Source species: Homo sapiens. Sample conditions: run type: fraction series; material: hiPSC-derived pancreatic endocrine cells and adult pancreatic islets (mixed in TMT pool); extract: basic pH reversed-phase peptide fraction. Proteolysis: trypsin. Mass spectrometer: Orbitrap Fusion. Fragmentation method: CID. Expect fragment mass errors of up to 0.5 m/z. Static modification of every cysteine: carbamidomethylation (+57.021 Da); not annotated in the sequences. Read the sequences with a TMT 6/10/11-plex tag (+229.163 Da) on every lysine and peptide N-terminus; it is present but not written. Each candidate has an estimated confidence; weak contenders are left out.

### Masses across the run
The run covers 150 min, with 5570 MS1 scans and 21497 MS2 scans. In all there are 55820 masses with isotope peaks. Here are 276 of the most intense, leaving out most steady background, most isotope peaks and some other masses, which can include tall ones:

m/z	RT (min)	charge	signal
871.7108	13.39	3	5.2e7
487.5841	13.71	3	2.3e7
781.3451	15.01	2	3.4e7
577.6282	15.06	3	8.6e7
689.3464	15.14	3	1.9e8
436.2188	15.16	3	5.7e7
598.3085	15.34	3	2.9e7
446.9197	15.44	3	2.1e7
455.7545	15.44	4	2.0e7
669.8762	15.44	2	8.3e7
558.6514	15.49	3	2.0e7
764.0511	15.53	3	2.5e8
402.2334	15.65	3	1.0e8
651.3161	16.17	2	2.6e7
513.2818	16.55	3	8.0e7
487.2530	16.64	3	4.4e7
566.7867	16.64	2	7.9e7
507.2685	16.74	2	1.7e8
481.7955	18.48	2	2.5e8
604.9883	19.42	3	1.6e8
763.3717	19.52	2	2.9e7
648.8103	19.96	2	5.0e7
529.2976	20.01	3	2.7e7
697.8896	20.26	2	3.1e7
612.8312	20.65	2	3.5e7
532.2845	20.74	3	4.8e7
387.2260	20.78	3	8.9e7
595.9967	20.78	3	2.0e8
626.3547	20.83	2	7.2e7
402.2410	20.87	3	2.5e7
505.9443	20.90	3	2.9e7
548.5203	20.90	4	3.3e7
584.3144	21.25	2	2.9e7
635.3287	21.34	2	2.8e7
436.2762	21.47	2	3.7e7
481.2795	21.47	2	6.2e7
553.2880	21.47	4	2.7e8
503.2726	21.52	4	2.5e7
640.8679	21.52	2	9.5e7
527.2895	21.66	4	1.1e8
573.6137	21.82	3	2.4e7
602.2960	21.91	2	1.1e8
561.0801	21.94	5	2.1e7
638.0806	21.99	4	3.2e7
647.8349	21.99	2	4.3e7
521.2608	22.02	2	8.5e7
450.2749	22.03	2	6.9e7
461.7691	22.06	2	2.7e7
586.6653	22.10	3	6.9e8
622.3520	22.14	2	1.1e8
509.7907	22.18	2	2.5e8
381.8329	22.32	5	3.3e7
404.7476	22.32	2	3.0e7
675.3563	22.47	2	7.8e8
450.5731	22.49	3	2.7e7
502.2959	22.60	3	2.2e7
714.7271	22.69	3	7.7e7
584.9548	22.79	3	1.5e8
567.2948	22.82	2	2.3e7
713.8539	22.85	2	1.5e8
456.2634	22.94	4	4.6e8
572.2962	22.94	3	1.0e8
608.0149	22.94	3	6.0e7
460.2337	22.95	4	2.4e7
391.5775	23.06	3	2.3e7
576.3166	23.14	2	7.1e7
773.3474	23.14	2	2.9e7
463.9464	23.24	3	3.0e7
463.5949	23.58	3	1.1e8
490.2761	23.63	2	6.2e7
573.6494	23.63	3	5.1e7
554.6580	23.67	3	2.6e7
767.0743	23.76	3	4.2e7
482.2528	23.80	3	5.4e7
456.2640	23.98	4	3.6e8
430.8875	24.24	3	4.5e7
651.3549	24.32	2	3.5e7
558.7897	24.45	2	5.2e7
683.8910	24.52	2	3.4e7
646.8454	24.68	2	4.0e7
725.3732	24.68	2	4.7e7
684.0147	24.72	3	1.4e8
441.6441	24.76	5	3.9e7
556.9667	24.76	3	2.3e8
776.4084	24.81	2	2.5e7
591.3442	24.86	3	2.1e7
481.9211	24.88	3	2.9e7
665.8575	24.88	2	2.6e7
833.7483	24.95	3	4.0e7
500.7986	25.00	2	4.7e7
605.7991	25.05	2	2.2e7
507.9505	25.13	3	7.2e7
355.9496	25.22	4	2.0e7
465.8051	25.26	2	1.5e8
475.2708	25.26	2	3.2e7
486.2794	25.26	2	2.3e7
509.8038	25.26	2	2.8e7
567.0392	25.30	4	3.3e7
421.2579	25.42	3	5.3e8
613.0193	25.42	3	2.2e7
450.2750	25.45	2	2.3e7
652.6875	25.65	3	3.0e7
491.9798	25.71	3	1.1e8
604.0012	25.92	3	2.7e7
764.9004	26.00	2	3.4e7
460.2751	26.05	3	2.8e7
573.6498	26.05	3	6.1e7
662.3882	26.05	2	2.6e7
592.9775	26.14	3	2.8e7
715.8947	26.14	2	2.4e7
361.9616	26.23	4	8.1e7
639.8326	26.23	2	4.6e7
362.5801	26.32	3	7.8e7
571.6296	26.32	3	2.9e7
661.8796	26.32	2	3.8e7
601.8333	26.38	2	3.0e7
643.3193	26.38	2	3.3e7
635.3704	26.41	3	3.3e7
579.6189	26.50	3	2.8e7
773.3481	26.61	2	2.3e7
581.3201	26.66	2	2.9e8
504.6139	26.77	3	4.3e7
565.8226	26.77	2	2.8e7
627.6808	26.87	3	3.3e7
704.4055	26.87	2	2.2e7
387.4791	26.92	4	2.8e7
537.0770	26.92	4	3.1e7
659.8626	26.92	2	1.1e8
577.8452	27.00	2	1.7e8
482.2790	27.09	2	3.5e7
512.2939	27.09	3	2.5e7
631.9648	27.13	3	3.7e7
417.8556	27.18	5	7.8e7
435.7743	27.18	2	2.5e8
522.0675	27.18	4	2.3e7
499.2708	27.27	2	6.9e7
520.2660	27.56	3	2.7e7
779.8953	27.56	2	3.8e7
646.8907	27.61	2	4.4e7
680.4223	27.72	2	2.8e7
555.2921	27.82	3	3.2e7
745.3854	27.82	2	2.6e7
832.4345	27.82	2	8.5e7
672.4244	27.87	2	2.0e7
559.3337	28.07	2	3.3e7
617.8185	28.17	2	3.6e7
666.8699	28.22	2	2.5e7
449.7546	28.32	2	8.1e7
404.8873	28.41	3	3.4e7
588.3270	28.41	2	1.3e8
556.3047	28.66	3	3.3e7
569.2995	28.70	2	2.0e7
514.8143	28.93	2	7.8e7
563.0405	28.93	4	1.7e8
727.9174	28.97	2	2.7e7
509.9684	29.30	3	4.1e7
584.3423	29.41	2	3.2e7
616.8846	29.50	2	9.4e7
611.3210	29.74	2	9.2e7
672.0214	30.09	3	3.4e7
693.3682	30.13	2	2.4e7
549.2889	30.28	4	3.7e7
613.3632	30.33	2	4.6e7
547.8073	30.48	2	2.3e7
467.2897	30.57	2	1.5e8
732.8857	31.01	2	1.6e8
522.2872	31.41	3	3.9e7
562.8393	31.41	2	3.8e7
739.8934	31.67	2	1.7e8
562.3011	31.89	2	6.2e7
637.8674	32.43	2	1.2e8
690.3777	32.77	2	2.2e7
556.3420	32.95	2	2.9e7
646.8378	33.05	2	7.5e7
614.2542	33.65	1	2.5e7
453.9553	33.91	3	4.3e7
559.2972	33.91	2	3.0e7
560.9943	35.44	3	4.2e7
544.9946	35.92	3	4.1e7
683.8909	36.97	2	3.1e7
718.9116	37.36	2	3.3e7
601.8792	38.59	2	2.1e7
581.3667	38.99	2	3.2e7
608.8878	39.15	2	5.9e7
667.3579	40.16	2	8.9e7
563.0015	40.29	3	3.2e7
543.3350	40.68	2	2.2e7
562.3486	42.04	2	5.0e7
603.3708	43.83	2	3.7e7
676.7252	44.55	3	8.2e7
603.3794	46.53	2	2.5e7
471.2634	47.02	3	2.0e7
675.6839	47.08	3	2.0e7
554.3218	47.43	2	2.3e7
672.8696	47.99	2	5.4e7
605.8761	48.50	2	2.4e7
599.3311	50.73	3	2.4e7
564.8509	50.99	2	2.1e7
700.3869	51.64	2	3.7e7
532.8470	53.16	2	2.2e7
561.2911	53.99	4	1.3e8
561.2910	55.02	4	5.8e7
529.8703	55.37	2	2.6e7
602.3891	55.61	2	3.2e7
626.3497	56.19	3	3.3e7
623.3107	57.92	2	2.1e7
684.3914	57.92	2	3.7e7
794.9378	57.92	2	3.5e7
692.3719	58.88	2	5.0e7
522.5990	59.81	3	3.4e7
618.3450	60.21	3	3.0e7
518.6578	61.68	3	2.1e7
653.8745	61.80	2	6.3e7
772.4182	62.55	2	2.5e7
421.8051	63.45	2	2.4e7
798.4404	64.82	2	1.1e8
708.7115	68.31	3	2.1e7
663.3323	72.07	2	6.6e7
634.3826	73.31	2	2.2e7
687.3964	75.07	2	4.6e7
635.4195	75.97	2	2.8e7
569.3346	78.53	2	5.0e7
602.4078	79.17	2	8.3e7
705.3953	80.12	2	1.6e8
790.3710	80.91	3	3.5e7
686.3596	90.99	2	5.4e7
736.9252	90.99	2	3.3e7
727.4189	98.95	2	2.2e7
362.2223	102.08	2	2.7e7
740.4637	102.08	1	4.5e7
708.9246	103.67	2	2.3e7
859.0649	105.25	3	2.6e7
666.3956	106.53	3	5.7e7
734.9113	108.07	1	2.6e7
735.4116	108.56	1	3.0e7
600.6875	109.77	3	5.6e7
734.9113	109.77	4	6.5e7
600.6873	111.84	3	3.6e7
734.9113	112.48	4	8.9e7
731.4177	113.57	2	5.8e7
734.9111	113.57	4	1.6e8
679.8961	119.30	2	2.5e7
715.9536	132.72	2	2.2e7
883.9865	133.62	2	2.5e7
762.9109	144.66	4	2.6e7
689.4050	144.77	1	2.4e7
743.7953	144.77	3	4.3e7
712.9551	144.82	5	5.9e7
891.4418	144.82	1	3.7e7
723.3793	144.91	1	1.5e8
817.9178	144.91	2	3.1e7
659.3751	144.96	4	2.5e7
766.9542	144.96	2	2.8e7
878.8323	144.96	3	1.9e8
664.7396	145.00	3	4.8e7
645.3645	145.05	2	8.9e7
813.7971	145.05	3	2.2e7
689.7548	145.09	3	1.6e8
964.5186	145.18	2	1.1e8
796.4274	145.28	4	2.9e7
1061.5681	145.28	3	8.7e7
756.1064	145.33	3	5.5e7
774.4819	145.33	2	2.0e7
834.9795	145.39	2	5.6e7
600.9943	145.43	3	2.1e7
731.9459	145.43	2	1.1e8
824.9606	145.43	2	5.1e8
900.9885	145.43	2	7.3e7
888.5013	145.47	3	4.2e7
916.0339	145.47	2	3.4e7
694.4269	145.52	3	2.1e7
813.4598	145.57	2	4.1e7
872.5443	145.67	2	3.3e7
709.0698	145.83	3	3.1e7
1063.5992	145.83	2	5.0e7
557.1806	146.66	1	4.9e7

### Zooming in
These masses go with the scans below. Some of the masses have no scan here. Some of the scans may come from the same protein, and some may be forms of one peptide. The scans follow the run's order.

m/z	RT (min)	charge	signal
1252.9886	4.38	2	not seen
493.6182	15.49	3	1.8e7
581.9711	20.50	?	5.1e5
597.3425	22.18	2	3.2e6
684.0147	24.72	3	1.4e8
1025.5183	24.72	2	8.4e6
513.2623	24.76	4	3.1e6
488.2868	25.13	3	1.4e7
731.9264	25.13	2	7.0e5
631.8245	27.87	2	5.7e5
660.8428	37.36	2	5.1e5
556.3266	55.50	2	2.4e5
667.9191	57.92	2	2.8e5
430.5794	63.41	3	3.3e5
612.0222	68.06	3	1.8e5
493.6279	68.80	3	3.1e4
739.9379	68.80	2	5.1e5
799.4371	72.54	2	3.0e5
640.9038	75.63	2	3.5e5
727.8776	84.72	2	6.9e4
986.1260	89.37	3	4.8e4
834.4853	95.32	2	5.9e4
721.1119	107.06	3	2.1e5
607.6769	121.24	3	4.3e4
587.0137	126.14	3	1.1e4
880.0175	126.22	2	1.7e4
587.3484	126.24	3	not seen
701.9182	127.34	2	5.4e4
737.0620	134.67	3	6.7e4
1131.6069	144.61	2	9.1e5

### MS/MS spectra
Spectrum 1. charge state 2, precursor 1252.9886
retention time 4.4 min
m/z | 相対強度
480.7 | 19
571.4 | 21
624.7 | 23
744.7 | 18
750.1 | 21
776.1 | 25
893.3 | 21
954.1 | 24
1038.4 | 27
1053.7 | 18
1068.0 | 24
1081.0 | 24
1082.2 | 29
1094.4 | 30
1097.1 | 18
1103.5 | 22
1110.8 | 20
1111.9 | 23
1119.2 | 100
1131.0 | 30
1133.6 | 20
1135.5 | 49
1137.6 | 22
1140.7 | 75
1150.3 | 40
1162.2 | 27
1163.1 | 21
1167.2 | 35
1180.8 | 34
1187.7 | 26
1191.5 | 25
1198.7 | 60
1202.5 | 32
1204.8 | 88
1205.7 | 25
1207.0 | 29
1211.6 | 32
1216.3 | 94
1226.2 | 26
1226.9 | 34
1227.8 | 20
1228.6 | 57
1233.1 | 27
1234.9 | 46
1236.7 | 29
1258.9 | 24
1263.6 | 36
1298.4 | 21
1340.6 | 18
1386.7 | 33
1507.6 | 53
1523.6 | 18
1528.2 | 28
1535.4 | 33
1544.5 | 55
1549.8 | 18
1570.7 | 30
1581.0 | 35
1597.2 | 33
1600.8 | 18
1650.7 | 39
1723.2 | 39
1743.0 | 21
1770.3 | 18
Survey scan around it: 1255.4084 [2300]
Call: no confident match

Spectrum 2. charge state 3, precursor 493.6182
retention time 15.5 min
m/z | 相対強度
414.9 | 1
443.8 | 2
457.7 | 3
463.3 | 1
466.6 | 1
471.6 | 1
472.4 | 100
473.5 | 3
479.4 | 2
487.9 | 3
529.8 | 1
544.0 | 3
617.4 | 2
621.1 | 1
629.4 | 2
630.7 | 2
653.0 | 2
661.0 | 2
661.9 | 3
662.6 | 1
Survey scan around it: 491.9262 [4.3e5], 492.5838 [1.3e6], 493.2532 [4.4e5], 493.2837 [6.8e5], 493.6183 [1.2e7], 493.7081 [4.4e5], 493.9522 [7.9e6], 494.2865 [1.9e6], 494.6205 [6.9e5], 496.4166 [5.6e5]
Call: QLKEEM(ox)AR (prob. 0.90)
Annotation:
ion	m/z
b4++	479.4
parent-H2O+++	487.9
b5++	544.0

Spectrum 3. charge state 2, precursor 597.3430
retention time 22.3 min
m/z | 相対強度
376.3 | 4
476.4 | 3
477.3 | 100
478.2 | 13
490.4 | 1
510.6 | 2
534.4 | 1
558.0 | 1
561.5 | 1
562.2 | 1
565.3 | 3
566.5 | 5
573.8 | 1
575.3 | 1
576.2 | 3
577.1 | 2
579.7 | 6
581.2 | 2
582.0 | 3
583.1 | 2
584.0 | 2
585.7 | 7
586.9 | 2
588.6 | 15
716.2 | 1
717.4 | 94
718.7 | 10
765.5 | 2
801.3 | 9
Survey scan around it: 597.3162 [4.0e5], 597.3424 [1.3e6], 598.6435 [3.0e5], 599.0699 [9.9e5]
Call: GAETETK (prob. 0.70); else none of these (prob. 0.30)
Annotation:
ion	m/z
y1+	376.3
y2+	477.3
y2+ 13C	478.2
parent-H2O++	588.6
b5+	717.4

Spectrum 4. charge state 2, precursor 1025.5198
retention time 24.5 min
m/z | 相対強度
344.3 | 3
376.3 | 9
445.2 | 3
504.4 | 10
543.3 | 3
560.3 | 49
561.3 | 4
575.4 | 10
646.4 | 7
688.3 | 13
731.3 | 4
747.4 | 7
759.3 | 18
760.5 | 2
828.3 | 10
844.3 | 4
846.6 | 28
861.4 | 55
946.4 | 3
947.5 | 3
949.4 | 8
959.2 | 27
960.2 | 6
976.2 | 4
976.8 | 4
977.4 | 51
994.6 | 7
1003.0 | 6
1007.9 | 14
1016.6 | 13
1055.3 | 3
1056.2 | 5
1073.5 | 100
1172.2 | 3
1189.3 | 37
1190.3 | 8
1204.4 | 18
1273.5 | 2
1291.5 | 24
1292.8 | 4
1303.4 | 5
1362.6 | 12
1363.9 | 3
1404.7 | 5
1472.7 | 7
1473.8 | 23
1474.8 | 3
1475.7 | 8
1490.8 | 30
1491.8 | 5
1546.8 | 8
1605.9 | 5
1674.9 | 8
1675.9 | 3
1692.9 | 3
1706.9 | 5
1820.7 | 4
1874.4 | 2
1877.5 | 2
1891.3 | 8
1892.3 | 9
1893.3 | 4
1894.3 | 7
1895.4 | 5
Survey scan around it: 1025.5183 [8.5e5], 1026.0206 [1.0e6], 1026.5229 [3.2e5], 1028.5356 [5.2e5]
Call: NTDQASMPDNTAAQK (prob. 0.99)
Annotation:
ion	m/z
b1+	344.3
y1+	376.3
b2+	445.2
y2+	504.4
b3-NH3+	543.3
b3+	560.3
b3+ 13C	561.3
y3+	575.4
y4+	646.4
b4+	688.3
a5+	731.3
y5+	747.4
b5+	759.3
b5+ 13C	760.5
b6-H2O+	828.3
y6-NH3+	844.3
b6+	846.6
y6+	861.4
a7+	949.4
b7-H2O+ or y7-NH3+	959.2
b7+	977.4
parent-H2O++	1016.6
y8+	1073.5
b9+	1189.3
b9+ 13C	1190.3
y9+	1204.4
y10-H2O+	1273.5
y10+	1291.5
b10+	1303.4
y11+	1362.6
b11+	1404.7
y12-H2O+	1472.7
y12-NH3+	1473.8
y12-NH3+ 13C	1474.8
b12+	1475.7
y12+	1490.8
y12+ 13C	1491.8
b13+	1546.8
y13+	1605.9
b14+	1674.9
b14+ 13C	1675.9
y14+	1706.9

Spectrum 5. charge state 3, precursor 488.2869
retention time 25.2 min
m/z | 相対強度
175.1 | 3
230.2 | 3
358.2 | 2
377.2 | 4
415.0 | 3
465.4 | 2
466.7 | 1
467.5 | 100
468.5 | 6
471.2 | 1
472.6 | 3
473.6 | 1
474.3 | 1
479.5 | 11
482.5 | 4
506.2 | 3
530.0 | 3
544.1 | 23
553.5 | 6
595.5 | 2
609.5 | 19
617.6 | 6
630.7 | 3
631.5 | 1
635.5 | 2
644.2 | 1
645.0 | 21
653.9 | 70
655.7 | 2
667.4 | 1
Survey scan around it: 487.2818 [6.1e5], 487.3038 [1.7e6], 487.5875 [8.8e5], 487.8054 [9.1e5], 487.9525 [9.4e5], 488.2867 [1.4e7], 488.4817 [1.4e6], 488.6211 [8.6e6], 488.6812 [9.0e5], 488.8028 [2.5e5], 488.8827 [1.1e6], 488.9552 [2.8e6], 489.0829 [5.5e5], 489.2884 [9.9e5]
Call: QLKEEMAR (prob. 0.99)
Annotation:
ion	m/z
y1+	175.1
b1+	358.2
y3+	377.2
b3++	415.0
b4++	479.5
y4+	506.2
b5++	544.1
y7++	553.5
b6++	609.5
b7++	645.0

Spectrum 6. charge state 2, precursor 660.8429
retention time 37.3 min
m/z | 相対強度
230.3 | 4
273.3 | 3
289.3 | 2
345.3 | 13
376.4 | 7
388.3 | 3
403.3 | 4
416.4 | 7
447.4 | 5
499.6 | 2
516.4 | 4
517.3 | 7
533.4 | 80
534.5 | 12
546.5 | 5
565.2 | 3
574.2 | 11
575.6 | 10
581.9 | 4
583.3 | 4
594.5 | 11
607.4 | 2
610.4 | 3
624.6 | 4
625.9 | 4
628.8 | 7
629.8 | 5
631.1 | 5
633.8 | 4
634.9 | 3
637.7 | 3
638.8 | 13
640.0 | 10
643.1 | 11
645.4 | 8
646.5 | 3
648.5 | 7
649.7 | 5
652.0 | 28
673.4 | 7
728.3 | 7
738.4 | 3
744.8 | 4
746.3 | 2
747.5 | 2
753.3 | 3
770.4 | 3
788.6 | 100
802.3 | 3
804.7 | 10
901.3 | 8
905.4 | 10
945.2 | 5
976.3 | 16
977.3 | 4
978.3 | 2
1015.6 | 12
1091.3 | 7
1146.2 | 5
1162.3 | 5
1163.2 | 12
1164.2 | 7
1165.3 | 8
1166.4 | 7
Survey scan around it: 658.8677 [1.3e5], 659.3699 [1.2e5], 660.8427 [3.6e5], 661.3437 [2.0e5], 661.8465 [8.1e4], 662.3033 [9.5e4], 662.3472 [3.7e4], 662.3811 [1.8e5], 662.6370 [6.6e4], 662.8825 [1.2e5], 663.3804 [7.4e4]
Call: DATGVDINMR (prob. 0.99)
Annotation:
ion	m/z
y2-NH3+	289.3
b1+	345.3
a2+	388.3
b2+	416.4
y4-NH3+	516.4
b3+	517.3
y4+	533.4
y4+ 13C	534.5
a4+	546.5
b4+	574.2
y5+	648.5
parent-H2O++	652.0
b5+	673.4
y6+	747.5
b6-H2O+	770.4
b6+	788.6
y7+	804.7
y8+	905.4
y9+	976.3
y9+ 13C	977.3
b8+	1015.6

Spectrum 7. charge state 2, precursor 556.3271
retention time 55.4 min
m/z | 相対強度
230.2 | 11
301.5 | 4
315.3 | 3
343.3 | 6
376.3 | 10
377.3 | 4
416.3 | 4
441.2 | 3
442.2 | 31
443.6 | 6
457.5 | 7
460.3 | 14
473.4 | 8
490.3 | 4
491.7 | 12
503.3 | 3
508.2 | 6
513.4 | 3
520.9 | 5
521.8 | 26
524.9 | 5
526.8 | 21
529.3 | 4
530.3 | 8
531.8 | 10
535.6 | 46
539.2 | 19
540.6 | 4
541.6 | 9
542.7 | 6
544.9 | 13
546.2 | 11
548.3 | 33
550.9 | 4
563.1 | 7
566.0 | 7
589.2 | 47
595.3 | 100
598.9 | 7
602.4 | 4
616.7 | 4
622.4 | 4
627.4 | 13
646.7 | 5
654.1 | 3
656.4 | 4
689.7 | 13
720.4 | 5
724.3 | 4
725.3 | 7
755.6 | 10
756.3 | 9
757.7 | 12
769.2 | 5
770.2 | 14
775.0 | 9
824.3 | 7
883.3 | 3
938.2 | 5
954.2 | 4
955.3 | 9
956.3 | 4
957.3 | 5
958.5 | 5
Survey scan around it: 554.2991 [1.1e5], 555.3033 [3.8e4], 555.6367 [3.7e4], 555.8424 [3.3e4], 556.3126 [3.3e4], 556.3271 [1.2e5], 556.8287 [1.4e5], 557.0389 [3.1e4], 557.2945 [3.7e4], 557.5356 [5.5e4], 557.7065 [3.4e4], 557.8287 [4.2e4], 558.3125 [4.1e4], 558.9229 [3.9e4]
Call: IFYAVNR (prob. 0.70); else none of these (prob. 0.30)
Annotation:
ion	m/z
y4++	230.2
a1+	315.3
b1+	343.3
y4-NH3+	442.2
b2+	490.3
y5+	622.4
b4+	724.3

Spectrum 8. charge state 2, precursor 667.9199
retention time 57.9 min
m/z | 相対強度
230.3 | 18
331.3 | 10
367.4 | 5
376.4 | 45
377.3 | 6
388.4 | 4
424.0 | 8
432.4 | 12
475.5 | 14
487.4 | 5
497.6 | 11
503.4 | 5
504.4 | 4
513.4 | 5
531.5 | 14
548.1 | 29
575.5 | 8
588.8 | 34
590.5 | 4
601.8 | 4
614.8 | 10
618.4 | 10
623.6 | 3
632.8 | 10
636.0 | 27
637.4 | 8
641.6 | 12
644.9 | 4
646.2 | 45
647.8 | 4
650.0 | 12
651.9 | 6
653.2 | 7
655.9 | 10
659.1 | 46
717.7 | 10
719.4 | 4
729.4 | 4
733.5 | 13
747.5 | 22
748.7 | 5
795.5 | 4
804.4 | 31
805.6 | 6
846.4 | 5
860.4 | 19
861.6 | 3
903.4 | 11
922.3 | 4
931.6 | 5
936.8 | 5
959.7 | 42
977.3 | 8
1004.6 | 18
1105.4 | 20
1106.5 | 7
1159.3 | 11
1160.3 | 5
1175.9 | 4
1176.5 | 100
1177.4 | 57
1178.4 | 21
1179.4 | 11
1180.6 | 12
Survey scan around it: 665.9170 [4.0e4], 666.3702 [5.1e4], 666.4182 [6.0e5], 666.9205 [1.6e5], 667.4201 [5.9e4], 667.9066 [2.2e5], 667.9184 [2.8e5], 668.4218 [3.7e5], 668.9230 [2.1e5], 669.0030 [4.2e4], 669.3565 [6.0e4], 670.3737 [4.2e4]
Call: TTVSELVK (prob. 0.99)
Annotation:
ion	m/z
b1+	331.3
y1+	376.4
y1+ 13C	377.3
b2+	432.4
y2+	475.5
a3+	503.4
b3-H2O+	513.4
b3+	531.5
y3+	588.8
a4+	590.5
b4+	618.4
parent-H2O++	659.1
y4+	717.7
a5+	719.4
b5-H2O+	729.4
b5+	747.5
y5+	804.4
y5+ 13C	805.6
b6+	860.4
b6+ 13C	861.6
a7+	931.6
b7+	959.7
y7+	1004.6

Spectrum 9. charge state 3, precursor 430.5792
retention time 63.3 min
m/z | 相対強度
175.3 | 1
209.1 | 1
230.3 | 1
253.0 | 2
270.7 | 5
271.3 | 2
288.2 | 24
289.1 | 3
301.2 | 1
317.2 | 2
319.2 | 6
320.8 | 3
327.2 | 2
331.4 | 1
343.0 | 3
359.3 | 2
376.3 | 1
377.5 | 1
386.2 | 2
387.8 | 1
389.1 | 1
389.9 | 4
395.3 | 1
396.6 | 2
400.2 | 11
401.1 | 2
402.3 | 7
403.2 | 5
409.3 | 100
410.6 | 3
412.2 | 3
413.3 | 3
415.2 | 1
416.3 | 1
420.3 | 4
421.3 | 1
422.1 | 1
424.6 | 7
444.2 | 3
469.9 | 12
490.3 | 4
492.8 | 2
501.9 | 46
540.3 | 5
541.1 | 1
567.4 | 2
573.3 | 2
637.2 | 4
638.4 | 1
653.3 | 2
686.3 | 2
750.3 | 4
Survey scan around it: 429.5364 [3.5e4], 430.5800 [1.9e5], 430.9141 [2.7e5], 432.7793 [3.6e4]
Call: FIM(ox)LHDIR (prob. 0.99)
Annotation:
ion	m/z
y4++	270.7
y2+	288.2
b5++	444.2
b2+	490.3
b6++	501.9
y4+	540.3
y4+ 13C	541.1
b3+	637.2
b3+ 13C	638.4
y5+	653.3
b4+	750.3

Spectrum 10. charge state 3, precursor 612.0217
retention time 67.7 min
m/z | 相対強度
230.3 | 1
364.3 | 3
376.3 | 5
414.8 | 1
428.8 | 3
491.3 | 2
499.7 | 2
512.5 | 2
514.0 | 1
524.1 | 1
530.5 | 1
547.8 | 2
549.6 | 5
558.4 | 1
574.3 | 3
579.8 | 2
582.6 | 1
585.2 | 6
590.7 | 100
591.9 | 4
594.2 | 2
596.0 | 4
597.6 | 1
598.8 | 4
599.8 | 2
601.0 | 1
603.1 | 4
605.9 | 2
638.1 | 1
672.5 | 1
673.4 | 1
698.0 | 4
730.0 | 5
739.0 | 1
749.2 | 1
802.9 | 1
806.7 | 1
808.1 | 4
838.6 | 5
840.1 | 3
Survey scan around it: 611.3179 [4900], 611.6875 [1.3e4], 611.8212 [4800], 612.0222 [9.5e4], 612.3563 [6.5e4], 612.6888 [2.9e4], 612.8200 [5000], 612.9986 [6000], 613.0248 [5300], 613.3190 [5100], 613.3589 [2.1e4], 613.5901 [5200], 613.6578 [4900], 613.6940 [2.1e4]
Call: LIRDEGLAVM(ox)DK (prob. 0.99)
Annotation:
ion	m/z
b4++	364.3
y1+	376.3
b5++	428.8
b9-NH3++	590.7
b9++	598.8
b11++	730.0

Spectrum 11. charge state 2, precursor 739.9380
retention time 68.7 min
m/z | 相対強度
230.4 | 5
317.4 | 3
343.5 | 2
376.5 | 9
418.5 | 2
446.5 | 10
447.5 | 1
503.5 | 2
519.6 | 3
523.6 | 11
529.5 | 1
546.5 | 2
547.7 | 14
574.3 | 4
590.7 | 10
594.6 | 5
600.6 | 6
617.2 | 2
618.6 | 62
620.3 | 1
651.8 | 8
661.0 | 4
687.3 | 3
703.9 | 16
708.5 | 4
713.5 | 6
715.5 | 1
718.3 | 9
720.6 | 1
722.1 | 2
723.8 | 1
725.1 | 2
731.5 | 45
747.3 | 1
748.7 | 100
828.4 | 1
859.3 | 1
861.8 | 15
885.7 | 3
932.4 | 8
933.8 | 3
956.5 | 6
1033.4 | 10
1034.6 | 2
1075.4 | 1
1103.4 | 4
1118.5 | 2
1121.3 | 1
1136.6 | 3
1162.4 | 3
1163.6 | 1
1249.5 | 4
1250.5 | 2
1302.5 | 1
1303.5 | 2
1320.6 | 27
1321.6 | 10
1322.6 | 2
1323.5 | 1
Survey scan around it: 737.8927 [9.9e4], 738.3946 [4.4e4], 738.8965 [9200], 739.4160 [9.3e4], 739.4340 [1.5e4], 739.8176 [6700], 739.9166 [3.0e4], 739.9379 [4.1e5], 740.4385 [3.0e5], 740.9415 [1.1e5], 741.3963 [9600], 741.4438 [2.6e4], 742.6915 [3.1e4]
Call: SETALPGAFK (prob. 0.99)
Annotation:
ion	m/z
b1+	317.4
y1+	376.5
a2+	418.5
b2+	446.5
b2+ 13C	447.5
a3+	519.6
y2+	523.6
b3+	547.7
a4+	590.7
y3+	594.6
b4-H2O+	600.6
b4+	618.6
y4+	651.8
b5-H2O+	713.5
y5+	748.7
y6+	861.8
b7+	885.7
b8+	956.5

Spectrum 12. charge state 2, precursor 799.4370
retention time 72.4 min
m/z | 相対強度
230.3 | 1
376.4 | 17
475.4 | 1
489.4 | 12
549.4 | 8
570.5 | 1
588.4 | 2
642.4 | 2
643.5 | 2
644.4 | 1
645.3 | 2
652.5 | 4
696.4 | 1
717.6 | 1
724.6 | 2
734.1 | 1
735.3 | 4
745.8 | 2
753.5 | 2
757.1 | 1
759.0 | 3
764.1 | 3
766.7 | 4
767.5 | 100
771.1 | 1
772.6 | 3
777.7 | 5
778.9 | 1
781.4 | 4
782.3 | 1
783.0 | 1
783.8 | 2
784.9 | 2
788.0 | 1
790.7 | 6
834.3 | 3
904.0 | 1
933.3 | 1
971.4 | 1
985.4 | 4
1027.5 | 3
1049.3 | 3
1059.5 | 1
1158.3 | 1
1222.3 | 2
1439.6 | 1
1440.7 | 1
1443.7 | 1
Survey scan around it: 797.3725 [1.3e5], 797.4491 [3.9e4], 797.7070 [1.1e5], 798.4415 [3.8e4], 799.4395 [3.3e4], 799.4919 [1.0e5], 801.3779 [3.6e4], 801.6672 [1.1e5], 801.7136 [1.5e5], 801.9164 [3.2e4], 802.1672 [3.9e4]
Call: GFDNAM(ox)ELVK (prob. 0.90)
Annotation:
ion	m/z
y1+	376.4
b3+	549.4
b4-H2O+	645.3
y7+	1049.3

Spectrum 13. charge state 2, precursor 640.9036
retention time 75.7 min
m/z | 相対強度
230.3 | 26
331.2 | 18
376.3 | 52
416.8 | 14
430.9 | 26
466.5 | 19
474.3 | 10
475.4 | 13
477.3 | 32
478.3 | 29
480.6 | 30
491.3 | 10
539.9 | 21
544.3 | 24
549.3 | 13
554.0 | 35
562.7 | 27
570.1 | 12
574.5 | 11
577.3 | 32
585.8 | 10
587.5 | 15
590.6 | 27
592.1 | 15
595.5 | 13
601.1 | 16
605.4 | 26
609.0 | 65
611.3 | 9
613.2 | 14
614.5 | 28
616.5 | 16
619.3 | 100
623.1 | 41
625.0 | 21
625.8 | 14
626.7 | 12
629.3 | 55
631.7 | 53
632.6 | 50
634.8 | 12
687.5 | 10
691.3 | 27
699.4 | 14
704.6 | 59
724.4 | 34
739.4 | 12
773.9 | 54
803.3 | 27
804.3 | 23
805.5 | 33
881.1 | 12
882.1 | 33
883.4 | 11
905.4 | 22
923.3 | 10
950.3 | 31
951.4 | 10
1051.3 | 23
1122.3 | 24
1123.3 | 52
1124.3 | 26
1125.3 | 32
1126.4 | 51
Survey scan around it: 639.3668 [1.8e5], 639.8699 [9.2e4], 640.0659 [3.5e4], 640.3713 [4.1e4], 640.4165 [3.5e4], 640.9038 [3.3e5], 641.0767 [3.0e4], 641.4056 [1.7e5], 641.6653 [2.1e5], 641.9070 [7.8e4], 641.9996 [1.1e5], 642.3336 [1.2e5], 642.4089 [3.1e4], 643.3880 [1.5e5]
Call: TFVNLTK (prob. 0.99)
Annotation:
ion	m/z
b1+	331.2
y1+	376.3
y2+	477.3
a3+	549.3
b3+	577.3
y3+	590.6
parent-H2O++	631.7
y4-NH3+	687.5
b4+	691.3
y4+	704.6
y5+	803.3
b6+	905.4
y6+	950.3
y6+ 13C	951.4

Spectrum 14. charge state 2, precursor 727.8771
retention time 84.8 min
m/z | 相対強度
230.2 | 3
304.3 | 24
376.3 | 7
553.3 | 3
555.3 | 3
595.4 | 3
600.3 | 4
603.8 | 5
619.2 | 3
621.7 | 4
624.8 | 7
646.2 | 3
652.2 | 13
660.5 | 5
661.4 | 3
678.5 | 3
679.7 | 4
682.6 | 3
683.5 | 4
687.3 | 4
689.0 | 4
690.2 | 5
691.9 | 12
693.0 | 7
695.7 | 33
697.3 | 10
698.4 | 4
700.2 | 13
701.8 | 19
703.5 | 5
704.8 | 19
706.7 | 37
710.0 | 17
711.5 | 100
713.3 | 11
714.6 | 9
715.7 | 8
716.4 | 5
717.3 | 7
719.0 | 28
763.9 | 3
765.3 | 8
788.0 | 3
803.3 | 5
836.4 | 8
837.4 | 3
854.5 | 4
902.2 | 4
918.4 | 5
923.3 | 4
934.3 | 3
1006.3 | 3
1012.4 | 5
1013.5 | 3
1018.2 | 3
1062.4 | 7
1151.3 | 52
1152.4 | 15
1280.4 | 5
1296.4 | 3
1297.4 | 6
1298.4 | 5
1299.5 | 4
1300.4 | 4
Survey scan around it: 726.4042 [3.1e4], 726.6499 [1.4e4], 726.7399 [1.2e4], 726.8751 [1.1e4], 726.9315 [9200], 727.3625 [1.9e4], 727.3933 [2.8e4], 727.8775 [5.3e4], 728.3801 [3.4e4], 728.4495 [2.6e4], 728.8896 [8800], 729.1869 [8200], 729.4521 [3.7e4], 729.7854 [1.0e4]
Call: YCVLASLDER (prob. 0.99)
Annotation:
ion	m/z
y2+	304.3
b2+	553.3
y5+	619.2
b3+	652.2
y6+	690.2
parent-H2O++	719.0
b4+	765.3
y7+	803.3
b5+	836.4
b5+ 13C	837.4
y9+	1062.4
b9+	1280.4

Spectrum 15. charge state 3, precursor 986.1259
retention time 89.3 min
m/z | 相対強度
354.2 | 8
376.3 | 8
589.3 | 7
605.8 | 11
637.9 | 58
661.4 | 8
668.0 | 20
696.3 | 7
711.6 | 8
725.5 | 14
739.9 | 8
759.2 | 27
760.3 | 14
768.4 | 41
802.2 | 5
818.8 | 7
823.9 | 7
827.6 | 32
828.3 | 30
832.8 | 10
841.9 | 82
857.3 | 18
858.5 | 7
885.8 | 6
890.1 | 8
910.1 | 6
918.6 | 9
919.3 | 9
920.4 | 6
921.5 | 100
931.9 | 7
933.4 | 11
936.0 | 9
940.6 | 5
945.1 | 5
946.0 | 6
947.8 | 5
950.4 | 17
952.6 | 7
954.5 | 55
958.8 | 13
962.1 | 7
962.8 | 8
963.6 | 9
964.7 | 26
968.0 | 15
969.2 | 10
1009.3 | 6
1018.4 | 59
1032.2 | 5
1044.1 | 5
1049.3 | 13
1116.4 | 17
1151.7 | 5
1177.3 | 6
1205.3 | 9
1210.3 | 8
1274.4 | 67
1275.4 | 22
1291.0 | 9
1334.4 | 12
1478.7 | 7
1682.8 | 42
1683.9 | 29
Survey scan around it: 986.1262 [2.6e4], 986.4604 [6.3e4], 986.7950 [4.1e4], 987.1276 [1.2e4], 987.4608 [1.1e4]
Call: CHQFCGWEGSGFPGAQPVSM(ox)DK (prob. 0.99)
Annotation:
ion	m/z
y1+	376.3
y9++	589.3
y10++ or y3+	637.9
b8++	668.0
b9++	696.3
y11++	711.6
y4+	725.5
b11-H2O++	759.2
b11++	768.4
b4+	802.2
b12-H2O++	832.8
b12++	841.9
b14++	918.6
y6+	921.5
b15++	954.5
b5+	962.1
b16-H2O++	1009.3
b16++	1018.4
y7+	1049.3
b18++	1116.4
b7+	1205.3
y10+	1274.4
y10+ 13C	1275.4
b21++	1291.0
b8+	1334.4
b12+	1682.8
b12+ 13C	1683.9

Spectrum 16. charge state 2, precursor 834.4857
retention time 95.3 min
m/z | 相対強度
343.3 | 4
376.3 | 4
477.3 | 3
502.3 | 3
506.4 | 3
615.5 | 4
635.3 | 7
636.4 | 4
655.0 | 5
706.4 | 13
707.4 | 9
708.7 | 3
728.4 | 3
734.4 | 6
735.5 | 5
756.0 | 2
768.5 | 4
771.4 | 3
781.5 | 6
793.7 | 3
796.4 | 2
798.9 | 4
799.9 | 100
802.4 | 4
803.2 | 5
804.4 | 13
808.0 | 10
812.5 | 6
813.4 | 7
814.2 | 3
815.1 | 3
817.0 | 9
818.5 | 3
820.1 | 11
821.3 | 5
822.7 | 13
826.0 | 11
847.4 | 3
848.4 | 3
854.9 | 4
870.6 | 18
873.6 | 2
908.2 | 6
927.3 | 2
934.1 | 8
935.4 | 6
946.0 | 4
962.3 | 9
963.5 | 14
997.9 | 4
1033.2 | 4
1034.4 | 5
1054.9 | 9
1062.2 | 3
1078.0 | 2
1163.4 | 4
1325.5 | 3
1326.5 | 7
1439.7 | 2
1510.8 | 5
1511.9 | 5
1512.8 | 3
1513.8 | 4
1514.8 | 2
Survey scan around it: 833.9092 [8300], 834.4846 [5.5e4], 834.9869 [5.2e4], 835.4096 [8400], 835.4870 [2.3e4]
Call: LYEVIDTQTK (prob. 0.99)
Annotation:
ion	m/z
b1+	343.3
y1+	376.3
y2+	477.3
b3+	635.3
y4+	706.4
b4+	734.4
y5-NH3+	804.4
b5+	847.4
b6+	962.3

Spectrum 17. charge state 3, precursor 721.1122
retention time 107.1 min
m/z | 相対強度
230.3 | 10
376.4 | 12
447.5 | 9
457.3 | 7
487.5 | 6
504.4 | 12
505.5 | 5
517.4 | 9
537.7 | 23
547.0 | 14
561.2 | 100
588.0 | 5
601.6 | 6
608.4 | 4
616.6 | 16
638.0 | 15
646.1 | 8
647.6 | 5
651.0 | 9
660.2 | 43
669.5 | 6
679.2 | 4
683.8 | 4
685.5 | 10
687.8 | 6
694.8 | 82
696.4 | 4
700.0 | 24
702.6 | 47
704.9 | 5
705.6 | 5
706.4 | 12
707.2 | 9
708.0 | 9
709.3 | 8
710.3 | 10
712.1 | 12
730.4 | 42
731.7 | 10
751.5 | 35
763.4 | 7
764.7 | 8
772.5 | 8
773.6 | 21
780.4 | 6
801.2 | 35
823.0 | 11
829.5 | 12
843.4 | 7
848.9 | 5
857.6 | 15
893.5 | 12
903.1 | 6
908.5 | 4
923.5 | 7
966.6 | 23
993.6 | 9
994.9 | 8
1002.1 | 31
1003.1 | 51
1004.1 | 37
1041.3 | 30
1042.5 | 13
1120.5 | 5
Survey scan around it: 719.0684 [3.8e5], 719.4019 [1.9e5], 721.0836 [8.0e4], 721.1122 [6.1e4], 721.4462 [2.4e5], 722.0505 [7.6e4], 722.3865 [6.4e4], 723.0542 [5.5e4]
Call: SSLVFKPTLPEQK (prob. 0.99)
Annotation:
ion	m/z
y1+	376.4
y2-NH3+	487.5
y2+	504.4
y2+ 13C	505.5
b3+	517.4
b6++	561.2
b4+	616.6
b8-H2O++	651.0
b8++	660.2
y8++	700.0
y4+	730.4
b5+	763.4
y9-H2O++	764.7
y9++	773.6
y10++	823.0
b11++	829.5
y5+	843.4
b12++	893.5
y12++	923.5

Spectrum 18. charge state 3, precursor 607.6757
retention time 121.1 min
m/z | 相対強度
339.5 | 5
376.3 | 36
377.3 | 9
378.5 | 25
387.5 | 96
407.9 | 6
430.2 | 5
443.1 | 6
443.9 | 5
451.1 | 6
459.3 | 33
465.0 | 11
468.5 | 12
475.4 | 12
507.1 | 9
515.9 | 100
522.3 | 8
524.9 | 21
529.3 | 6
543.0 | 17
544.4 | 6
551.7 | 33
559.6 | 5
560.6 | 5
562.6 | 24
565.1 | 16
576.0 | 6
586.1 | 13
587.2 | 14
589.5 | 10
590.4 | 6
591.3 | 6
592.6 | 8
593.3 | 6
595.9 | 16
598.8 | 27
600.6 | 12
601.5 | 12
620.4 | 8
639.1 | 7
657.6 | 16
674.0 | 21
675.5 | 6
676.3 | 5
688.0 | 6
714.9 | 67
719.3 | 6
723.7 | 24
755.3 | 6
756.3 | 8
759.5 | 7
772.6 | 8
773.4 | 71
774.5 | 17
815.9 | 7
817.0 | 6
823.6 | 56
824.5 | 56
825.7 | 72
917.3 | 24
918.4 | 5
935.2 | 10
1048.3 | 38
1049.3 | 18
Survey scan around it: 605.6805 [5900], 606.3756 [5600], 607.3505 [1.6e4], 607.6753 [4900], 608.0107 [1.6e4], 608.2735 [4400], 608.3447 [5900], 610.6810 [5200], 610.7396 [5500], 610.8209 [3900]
Call: NDFIESLPNSVK (prob. 0.99)
Annotation:
ion	m/z
y1+	376.3
y1+ 13C	377.3
y5++	387.5
b2+	459.3
b6++	468.5
y2+	475.4
b7-H2O++	515.9
b7++	524.9
y8-H2O++	543.0
y3-H2O+	544.4
y8++	551.7
y3+	562.6
b10++	674.0
b4+	719.3
b11++	723.7
y5+	773.4
y5+ 13C	774.5
b7+	1048.3
b7+ 13C	1049.3

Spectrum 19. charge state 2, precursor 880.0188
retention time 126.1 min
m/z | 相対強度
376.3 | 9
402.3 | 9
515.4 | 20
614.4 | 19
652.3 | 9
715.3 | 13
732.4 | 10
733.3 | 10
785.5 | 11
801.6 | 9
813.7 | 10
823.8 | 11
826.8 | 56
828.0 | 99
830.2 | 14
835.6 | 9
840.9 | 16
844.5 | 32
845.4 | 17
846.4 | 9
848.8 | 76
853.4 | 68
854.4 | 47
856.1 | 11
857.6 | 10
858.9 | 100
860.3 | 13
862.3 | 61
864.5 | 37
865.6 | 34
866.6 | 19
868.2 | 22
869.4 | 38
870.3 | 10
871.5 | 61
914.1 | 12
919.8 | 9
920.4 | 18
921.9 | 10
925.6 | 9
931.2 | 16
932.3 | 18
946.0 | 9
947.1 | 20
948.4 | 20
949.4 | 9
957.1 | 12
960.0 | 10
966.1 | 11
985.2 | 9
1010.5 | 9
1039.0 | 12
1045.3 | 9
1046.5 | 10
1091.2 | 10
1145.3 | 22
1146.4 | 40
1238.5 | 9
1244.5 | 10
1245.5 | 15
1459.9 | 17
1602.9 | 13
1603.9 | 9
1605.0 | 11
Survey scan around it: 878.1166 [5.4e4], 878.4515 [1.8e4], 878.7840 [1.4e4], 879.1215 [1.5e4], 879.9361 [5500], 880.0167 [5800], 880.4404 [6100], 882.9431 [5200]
Call: ATLVTITNNIGSVAR (prob. 0.90)
Annotation:
ion	m/z
b2+	402.3
b3+	515.4
b4+	614.4
b5+	715.3
y8+	830.2
y9+	931.2
y11+	1145.3
y12+	1244.5

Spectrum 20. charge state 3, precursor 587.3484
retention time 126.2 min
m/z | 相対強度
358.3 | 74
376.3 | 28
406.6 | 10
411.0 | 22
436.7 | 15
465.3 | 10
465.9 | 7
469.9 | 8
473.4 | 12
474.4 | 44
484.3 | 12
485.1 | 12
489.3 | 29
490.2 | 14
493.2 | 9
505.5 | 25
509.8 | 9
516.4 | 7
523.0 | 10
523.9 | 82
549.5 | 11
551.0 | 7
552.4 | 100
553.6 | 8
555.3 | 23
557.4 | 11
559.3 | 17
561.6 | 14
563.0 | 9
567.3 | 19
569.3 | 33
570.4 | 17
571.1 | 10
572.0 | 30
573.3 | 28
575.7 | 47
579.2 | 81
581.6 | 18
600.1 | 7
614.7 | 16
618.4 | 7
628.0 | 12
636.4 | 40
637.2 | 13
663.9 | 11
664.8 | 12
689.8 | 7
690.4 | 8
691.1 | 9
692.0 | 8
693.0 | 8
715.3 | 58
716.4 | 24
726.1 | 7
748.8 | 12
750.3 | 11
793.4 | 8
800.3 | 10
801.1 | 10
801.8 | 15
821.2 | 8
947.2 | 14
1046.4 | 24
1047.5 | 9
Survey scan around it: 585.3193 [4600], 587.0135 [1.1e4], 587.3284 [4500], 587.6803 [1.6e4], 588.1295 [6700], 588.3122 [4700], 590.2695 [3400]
Call: ATLVTITNNIGSVAR selected as M+1 (prob. 0.45); else none of these (prob. 0.55)
Annotation:
ion	m/z
b5++ or y7++	358.3
b7++	465.3
y5+	489.3
y10++	523.0
b9++	579.2
b10++	636.4
b5+	715.3

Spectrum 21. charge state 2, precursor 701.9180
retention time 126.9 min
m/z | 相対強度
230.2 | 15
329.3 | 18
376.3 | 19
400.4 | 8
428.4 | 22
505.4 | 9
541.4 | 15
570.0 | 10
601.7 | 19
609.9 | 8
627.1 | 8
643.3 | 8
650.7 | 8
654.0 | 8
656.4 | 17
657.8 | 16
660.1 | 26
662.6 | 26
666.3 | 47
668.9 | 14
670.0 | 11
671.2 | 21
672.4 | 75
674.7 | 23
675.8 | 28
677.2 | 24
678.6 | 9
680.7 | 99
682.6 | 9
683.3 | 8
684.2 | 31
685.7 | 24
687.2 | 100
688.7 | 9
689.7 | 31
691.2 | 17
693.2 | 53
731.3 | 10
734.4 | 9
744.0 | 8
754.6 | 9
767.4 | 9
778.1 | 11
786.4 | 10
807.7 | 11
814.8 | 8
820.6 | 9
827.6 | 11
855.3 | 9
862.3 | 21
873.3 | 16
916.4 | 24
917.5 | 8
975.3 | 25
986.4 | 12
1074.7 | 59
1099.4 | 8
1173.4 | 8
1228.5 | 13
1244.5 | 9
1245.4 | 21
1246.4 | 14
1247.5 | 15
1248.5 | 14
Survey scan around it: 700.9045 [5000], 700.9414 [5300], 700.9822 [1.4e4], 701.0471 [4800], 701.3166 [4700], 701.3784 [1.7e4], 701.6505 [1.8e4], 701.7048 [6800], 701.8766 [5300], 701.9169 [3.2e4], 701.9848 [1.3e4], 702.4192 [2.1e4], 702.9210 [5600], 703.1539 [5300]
Call: VVIMNSILER (prob. 0.99)
Annotation:
ion	m/z
b1+	329.3
a2+	400.4
b2+	428.4
b3+	541.4
b4+	672.4
parent-H2O++	693.2
y6+	731.3
b5+	786.4
y7+	862.3
y9+	1074.7

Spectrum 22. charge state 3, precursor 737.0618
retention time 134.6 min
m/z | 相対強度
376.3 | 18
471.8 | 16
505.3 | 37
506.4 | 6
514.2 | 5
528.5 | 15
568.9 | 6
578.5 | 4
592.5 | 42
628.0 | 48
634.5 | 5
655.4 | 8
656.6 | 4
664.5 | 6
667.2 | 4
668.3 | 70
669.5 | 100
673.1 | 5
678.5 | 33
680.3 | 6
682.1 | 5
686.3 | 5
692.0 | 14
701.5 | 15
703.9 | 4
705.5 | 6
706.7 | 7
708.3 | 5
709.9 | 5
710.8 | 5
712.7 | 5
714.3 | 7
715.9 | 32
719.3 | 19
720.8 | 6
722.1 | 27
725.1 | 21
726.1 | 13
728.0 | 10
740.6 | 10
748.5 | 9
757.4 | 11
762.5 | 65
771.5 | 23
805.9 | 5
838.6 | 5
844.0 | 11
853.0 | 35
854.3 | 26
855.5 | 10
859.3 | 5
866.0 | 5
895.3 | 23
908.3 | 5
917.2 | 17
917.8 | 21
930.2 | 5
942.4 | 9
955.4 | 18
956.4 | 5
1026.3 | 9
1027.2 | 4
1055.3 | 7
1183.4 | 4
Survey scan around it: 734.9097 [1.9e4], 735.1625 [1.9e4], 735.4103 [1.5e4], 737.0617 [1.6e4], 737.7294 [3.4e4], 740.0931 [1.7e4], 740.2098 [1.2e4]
Call: HFGELEIQATWYEK (prob. 0.99)
Annotation:
ion	m/z
y1+	376.3
b6++	471.8
y2+	505.3
y2+ 13C	506.4
b2+	514.2
b7++	528.5
b8++	592.5
b9++	628.0
y8++	634.5
y3+	668.3
b10-H2O++	669.5
b10++	678.5
b11-H2O++	762.5
b11++	771.5
b12-H2O++	844.0
b12++	853.0
y4+	854.3
b13++	917.8
b6+	942.4
y5+	955.4
y5+ 13C	956.4
y6+	1026.3
y6+ 13C	1027.2

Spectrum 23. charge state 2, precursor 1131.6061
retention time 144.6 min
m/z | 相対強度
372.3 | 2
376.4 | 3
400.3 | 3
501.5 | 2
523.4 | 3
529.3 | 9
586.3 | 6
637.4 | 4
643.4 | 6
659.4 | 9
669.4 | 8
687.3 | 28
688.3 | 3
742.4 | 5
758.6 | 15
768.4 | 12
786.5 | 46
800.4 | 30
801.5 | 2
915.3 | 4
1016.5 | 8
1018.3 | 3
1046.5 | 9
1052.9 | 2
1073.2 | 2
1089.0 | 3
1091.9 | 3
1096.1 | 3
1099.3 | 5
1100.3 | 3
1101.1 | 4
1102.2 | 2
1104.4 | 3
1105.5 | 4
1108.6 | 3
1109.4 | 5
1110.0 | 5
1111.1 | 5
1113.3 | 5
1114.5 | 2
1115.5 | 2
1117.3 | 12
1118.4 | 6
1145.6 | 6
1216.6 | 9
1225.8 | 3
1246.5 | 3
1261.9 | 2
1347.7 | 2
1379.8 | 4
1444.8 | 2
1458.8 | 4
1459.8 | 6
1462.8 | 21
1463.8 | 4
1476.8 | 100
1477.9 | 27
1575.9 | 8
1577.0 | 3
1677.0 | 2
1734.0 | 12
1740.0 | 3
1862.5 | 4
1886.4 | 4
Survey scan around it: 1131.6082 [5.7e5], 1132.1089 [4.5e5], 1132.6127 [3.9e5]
Call: GIEGTVPYVTTDYNFK (prob. 0.99)
Annotation:
ion	m/z
a2+	372.3
b2+	400.3
y2+	523.4
b3+	529.3
b4+	586.3
y3+	637.4
a5+	659.4
b5-H2O+	669.4
b5+	687.3
b5+ 13C	688.3
a6+	758.6
b6-H2O+	768.4
b6+	786.5
y4+	800.4
y4+ 13C	801.5
y5+	915.3
y6+	1016.5
b8+	1046.5
b9+	1145.6
y8+	1216.6
b11+	1347.7
b12-H2O+	1444.8
y10-H2O+	1458.8
y10-NH3+	1459.8
b12+	1462.8
b12+ 13C	1463.8
y10+	1476.8
y10+ 13C	1477.9
y11+	1575.9
y11+ 13C	1577.0
y13+	1734.0

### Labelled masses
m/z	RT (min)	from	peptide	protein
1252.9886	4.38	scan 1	unlabelled	-
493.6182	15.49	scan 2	QLKEEM(ox)AR	PRPH
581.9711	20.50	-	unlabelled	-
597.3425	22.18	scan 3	GAETETK (uncertain)	FGD4, if the peptide is right
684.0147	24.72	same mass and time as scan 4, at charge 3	NTDQASMPDNTAAQK	MYH9 (or a close relative)
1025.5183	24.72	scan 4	NTDQASMPDNTAAQK	MYH9 (or a close relative)
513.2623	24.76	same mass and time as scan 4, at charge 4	NTDQASMPDNTAAQK	MYH9 (or a close relative)
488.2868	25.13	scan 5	QLKEEMAR	PRPH
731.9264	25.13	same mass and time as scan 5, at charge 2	QLKEEMAR	PRPH
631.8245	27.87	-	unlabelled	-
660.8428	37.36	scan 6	DATGVDINMR	ADCY2
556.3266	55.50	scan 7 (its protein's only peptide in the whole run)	IFYAVNR (uncertain)	PPP2R3B, if the peptide is right (rests on one peptide)
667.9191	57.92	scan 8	TTVSELVK	MED24
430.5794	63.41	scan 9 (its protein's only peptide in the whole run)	FIM(ox)LHDIR	TRAPPC2 (rests on one peptide)
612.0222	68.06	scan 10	LIRDEGLAVM(ox)DK	ASPH
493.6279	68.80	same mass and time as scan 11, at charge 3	SETALPGAFK	MYH9
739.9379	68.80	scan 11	SETALPGAFK	MYH9
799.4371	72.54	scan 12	GFDNAM(ox)ELVK	FGD4
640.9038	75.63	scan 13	TFVNLTK	ZNF574
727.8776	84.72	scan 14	YCVLASLDER	MTOR
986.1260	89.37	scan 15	CHQFCGWEGSGFPGAQPVSM(ox)DK	RNGTT
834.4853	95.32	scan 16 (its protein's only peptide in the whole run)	LYEVIDTQTK	SNRK (rests on one peptide)
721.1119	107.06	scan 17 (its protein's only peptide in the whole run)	SSLVFKPTLPEQK	FAM83B (rests on one peptide)
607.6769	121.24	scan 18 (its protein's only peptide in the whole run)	NDFIESLPNSVK	NAP1L5 (rests on one peptide)
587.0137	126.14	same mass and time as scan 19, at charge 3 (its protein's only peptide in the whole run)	ATLVTITNNIGSVAR	PANK3 (rests on one peptide)
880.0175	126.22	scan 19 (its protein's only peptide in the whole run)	ATLVTITNNIGSVAR	PANK3 (rests on one peptide)
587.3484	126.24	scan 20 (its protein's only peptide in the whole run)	ATLVTITNNIGSVAR selected as M+1 (only a guess)	PANK3, if the peptide is right (rests on one peptide)
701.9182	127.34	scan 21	VVIMNSILER	MED24
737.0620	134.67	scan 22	HFGELEIQATWYEK	MTOR
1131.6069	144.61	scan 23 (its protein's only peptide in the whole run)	GIEGTVPYVTTDYNFK	NOL9 (rests on one peptide)

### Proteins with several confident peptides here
- Scans 4 and 11: 2 peptides of Myosin-9 (MYH9, P35579). These scans cover residues 359-373 and 628-637 of its 1960 residues. 1 of the peptides could also come from a close relative.
- Scans 8 and 21: 2 peptides of Mediator of RNA polymerase II transcription subunit 24 (MED24, O75448). These scans cover residues 663-672 and 950-957 of its 989 residues.
- Scans 14 and 22: 2 peptides of Serine/threonine-protein kinase mTOR (MTOR, P42345). These scans cover residues 673-682 and 1439-1452 of its 2549 residues.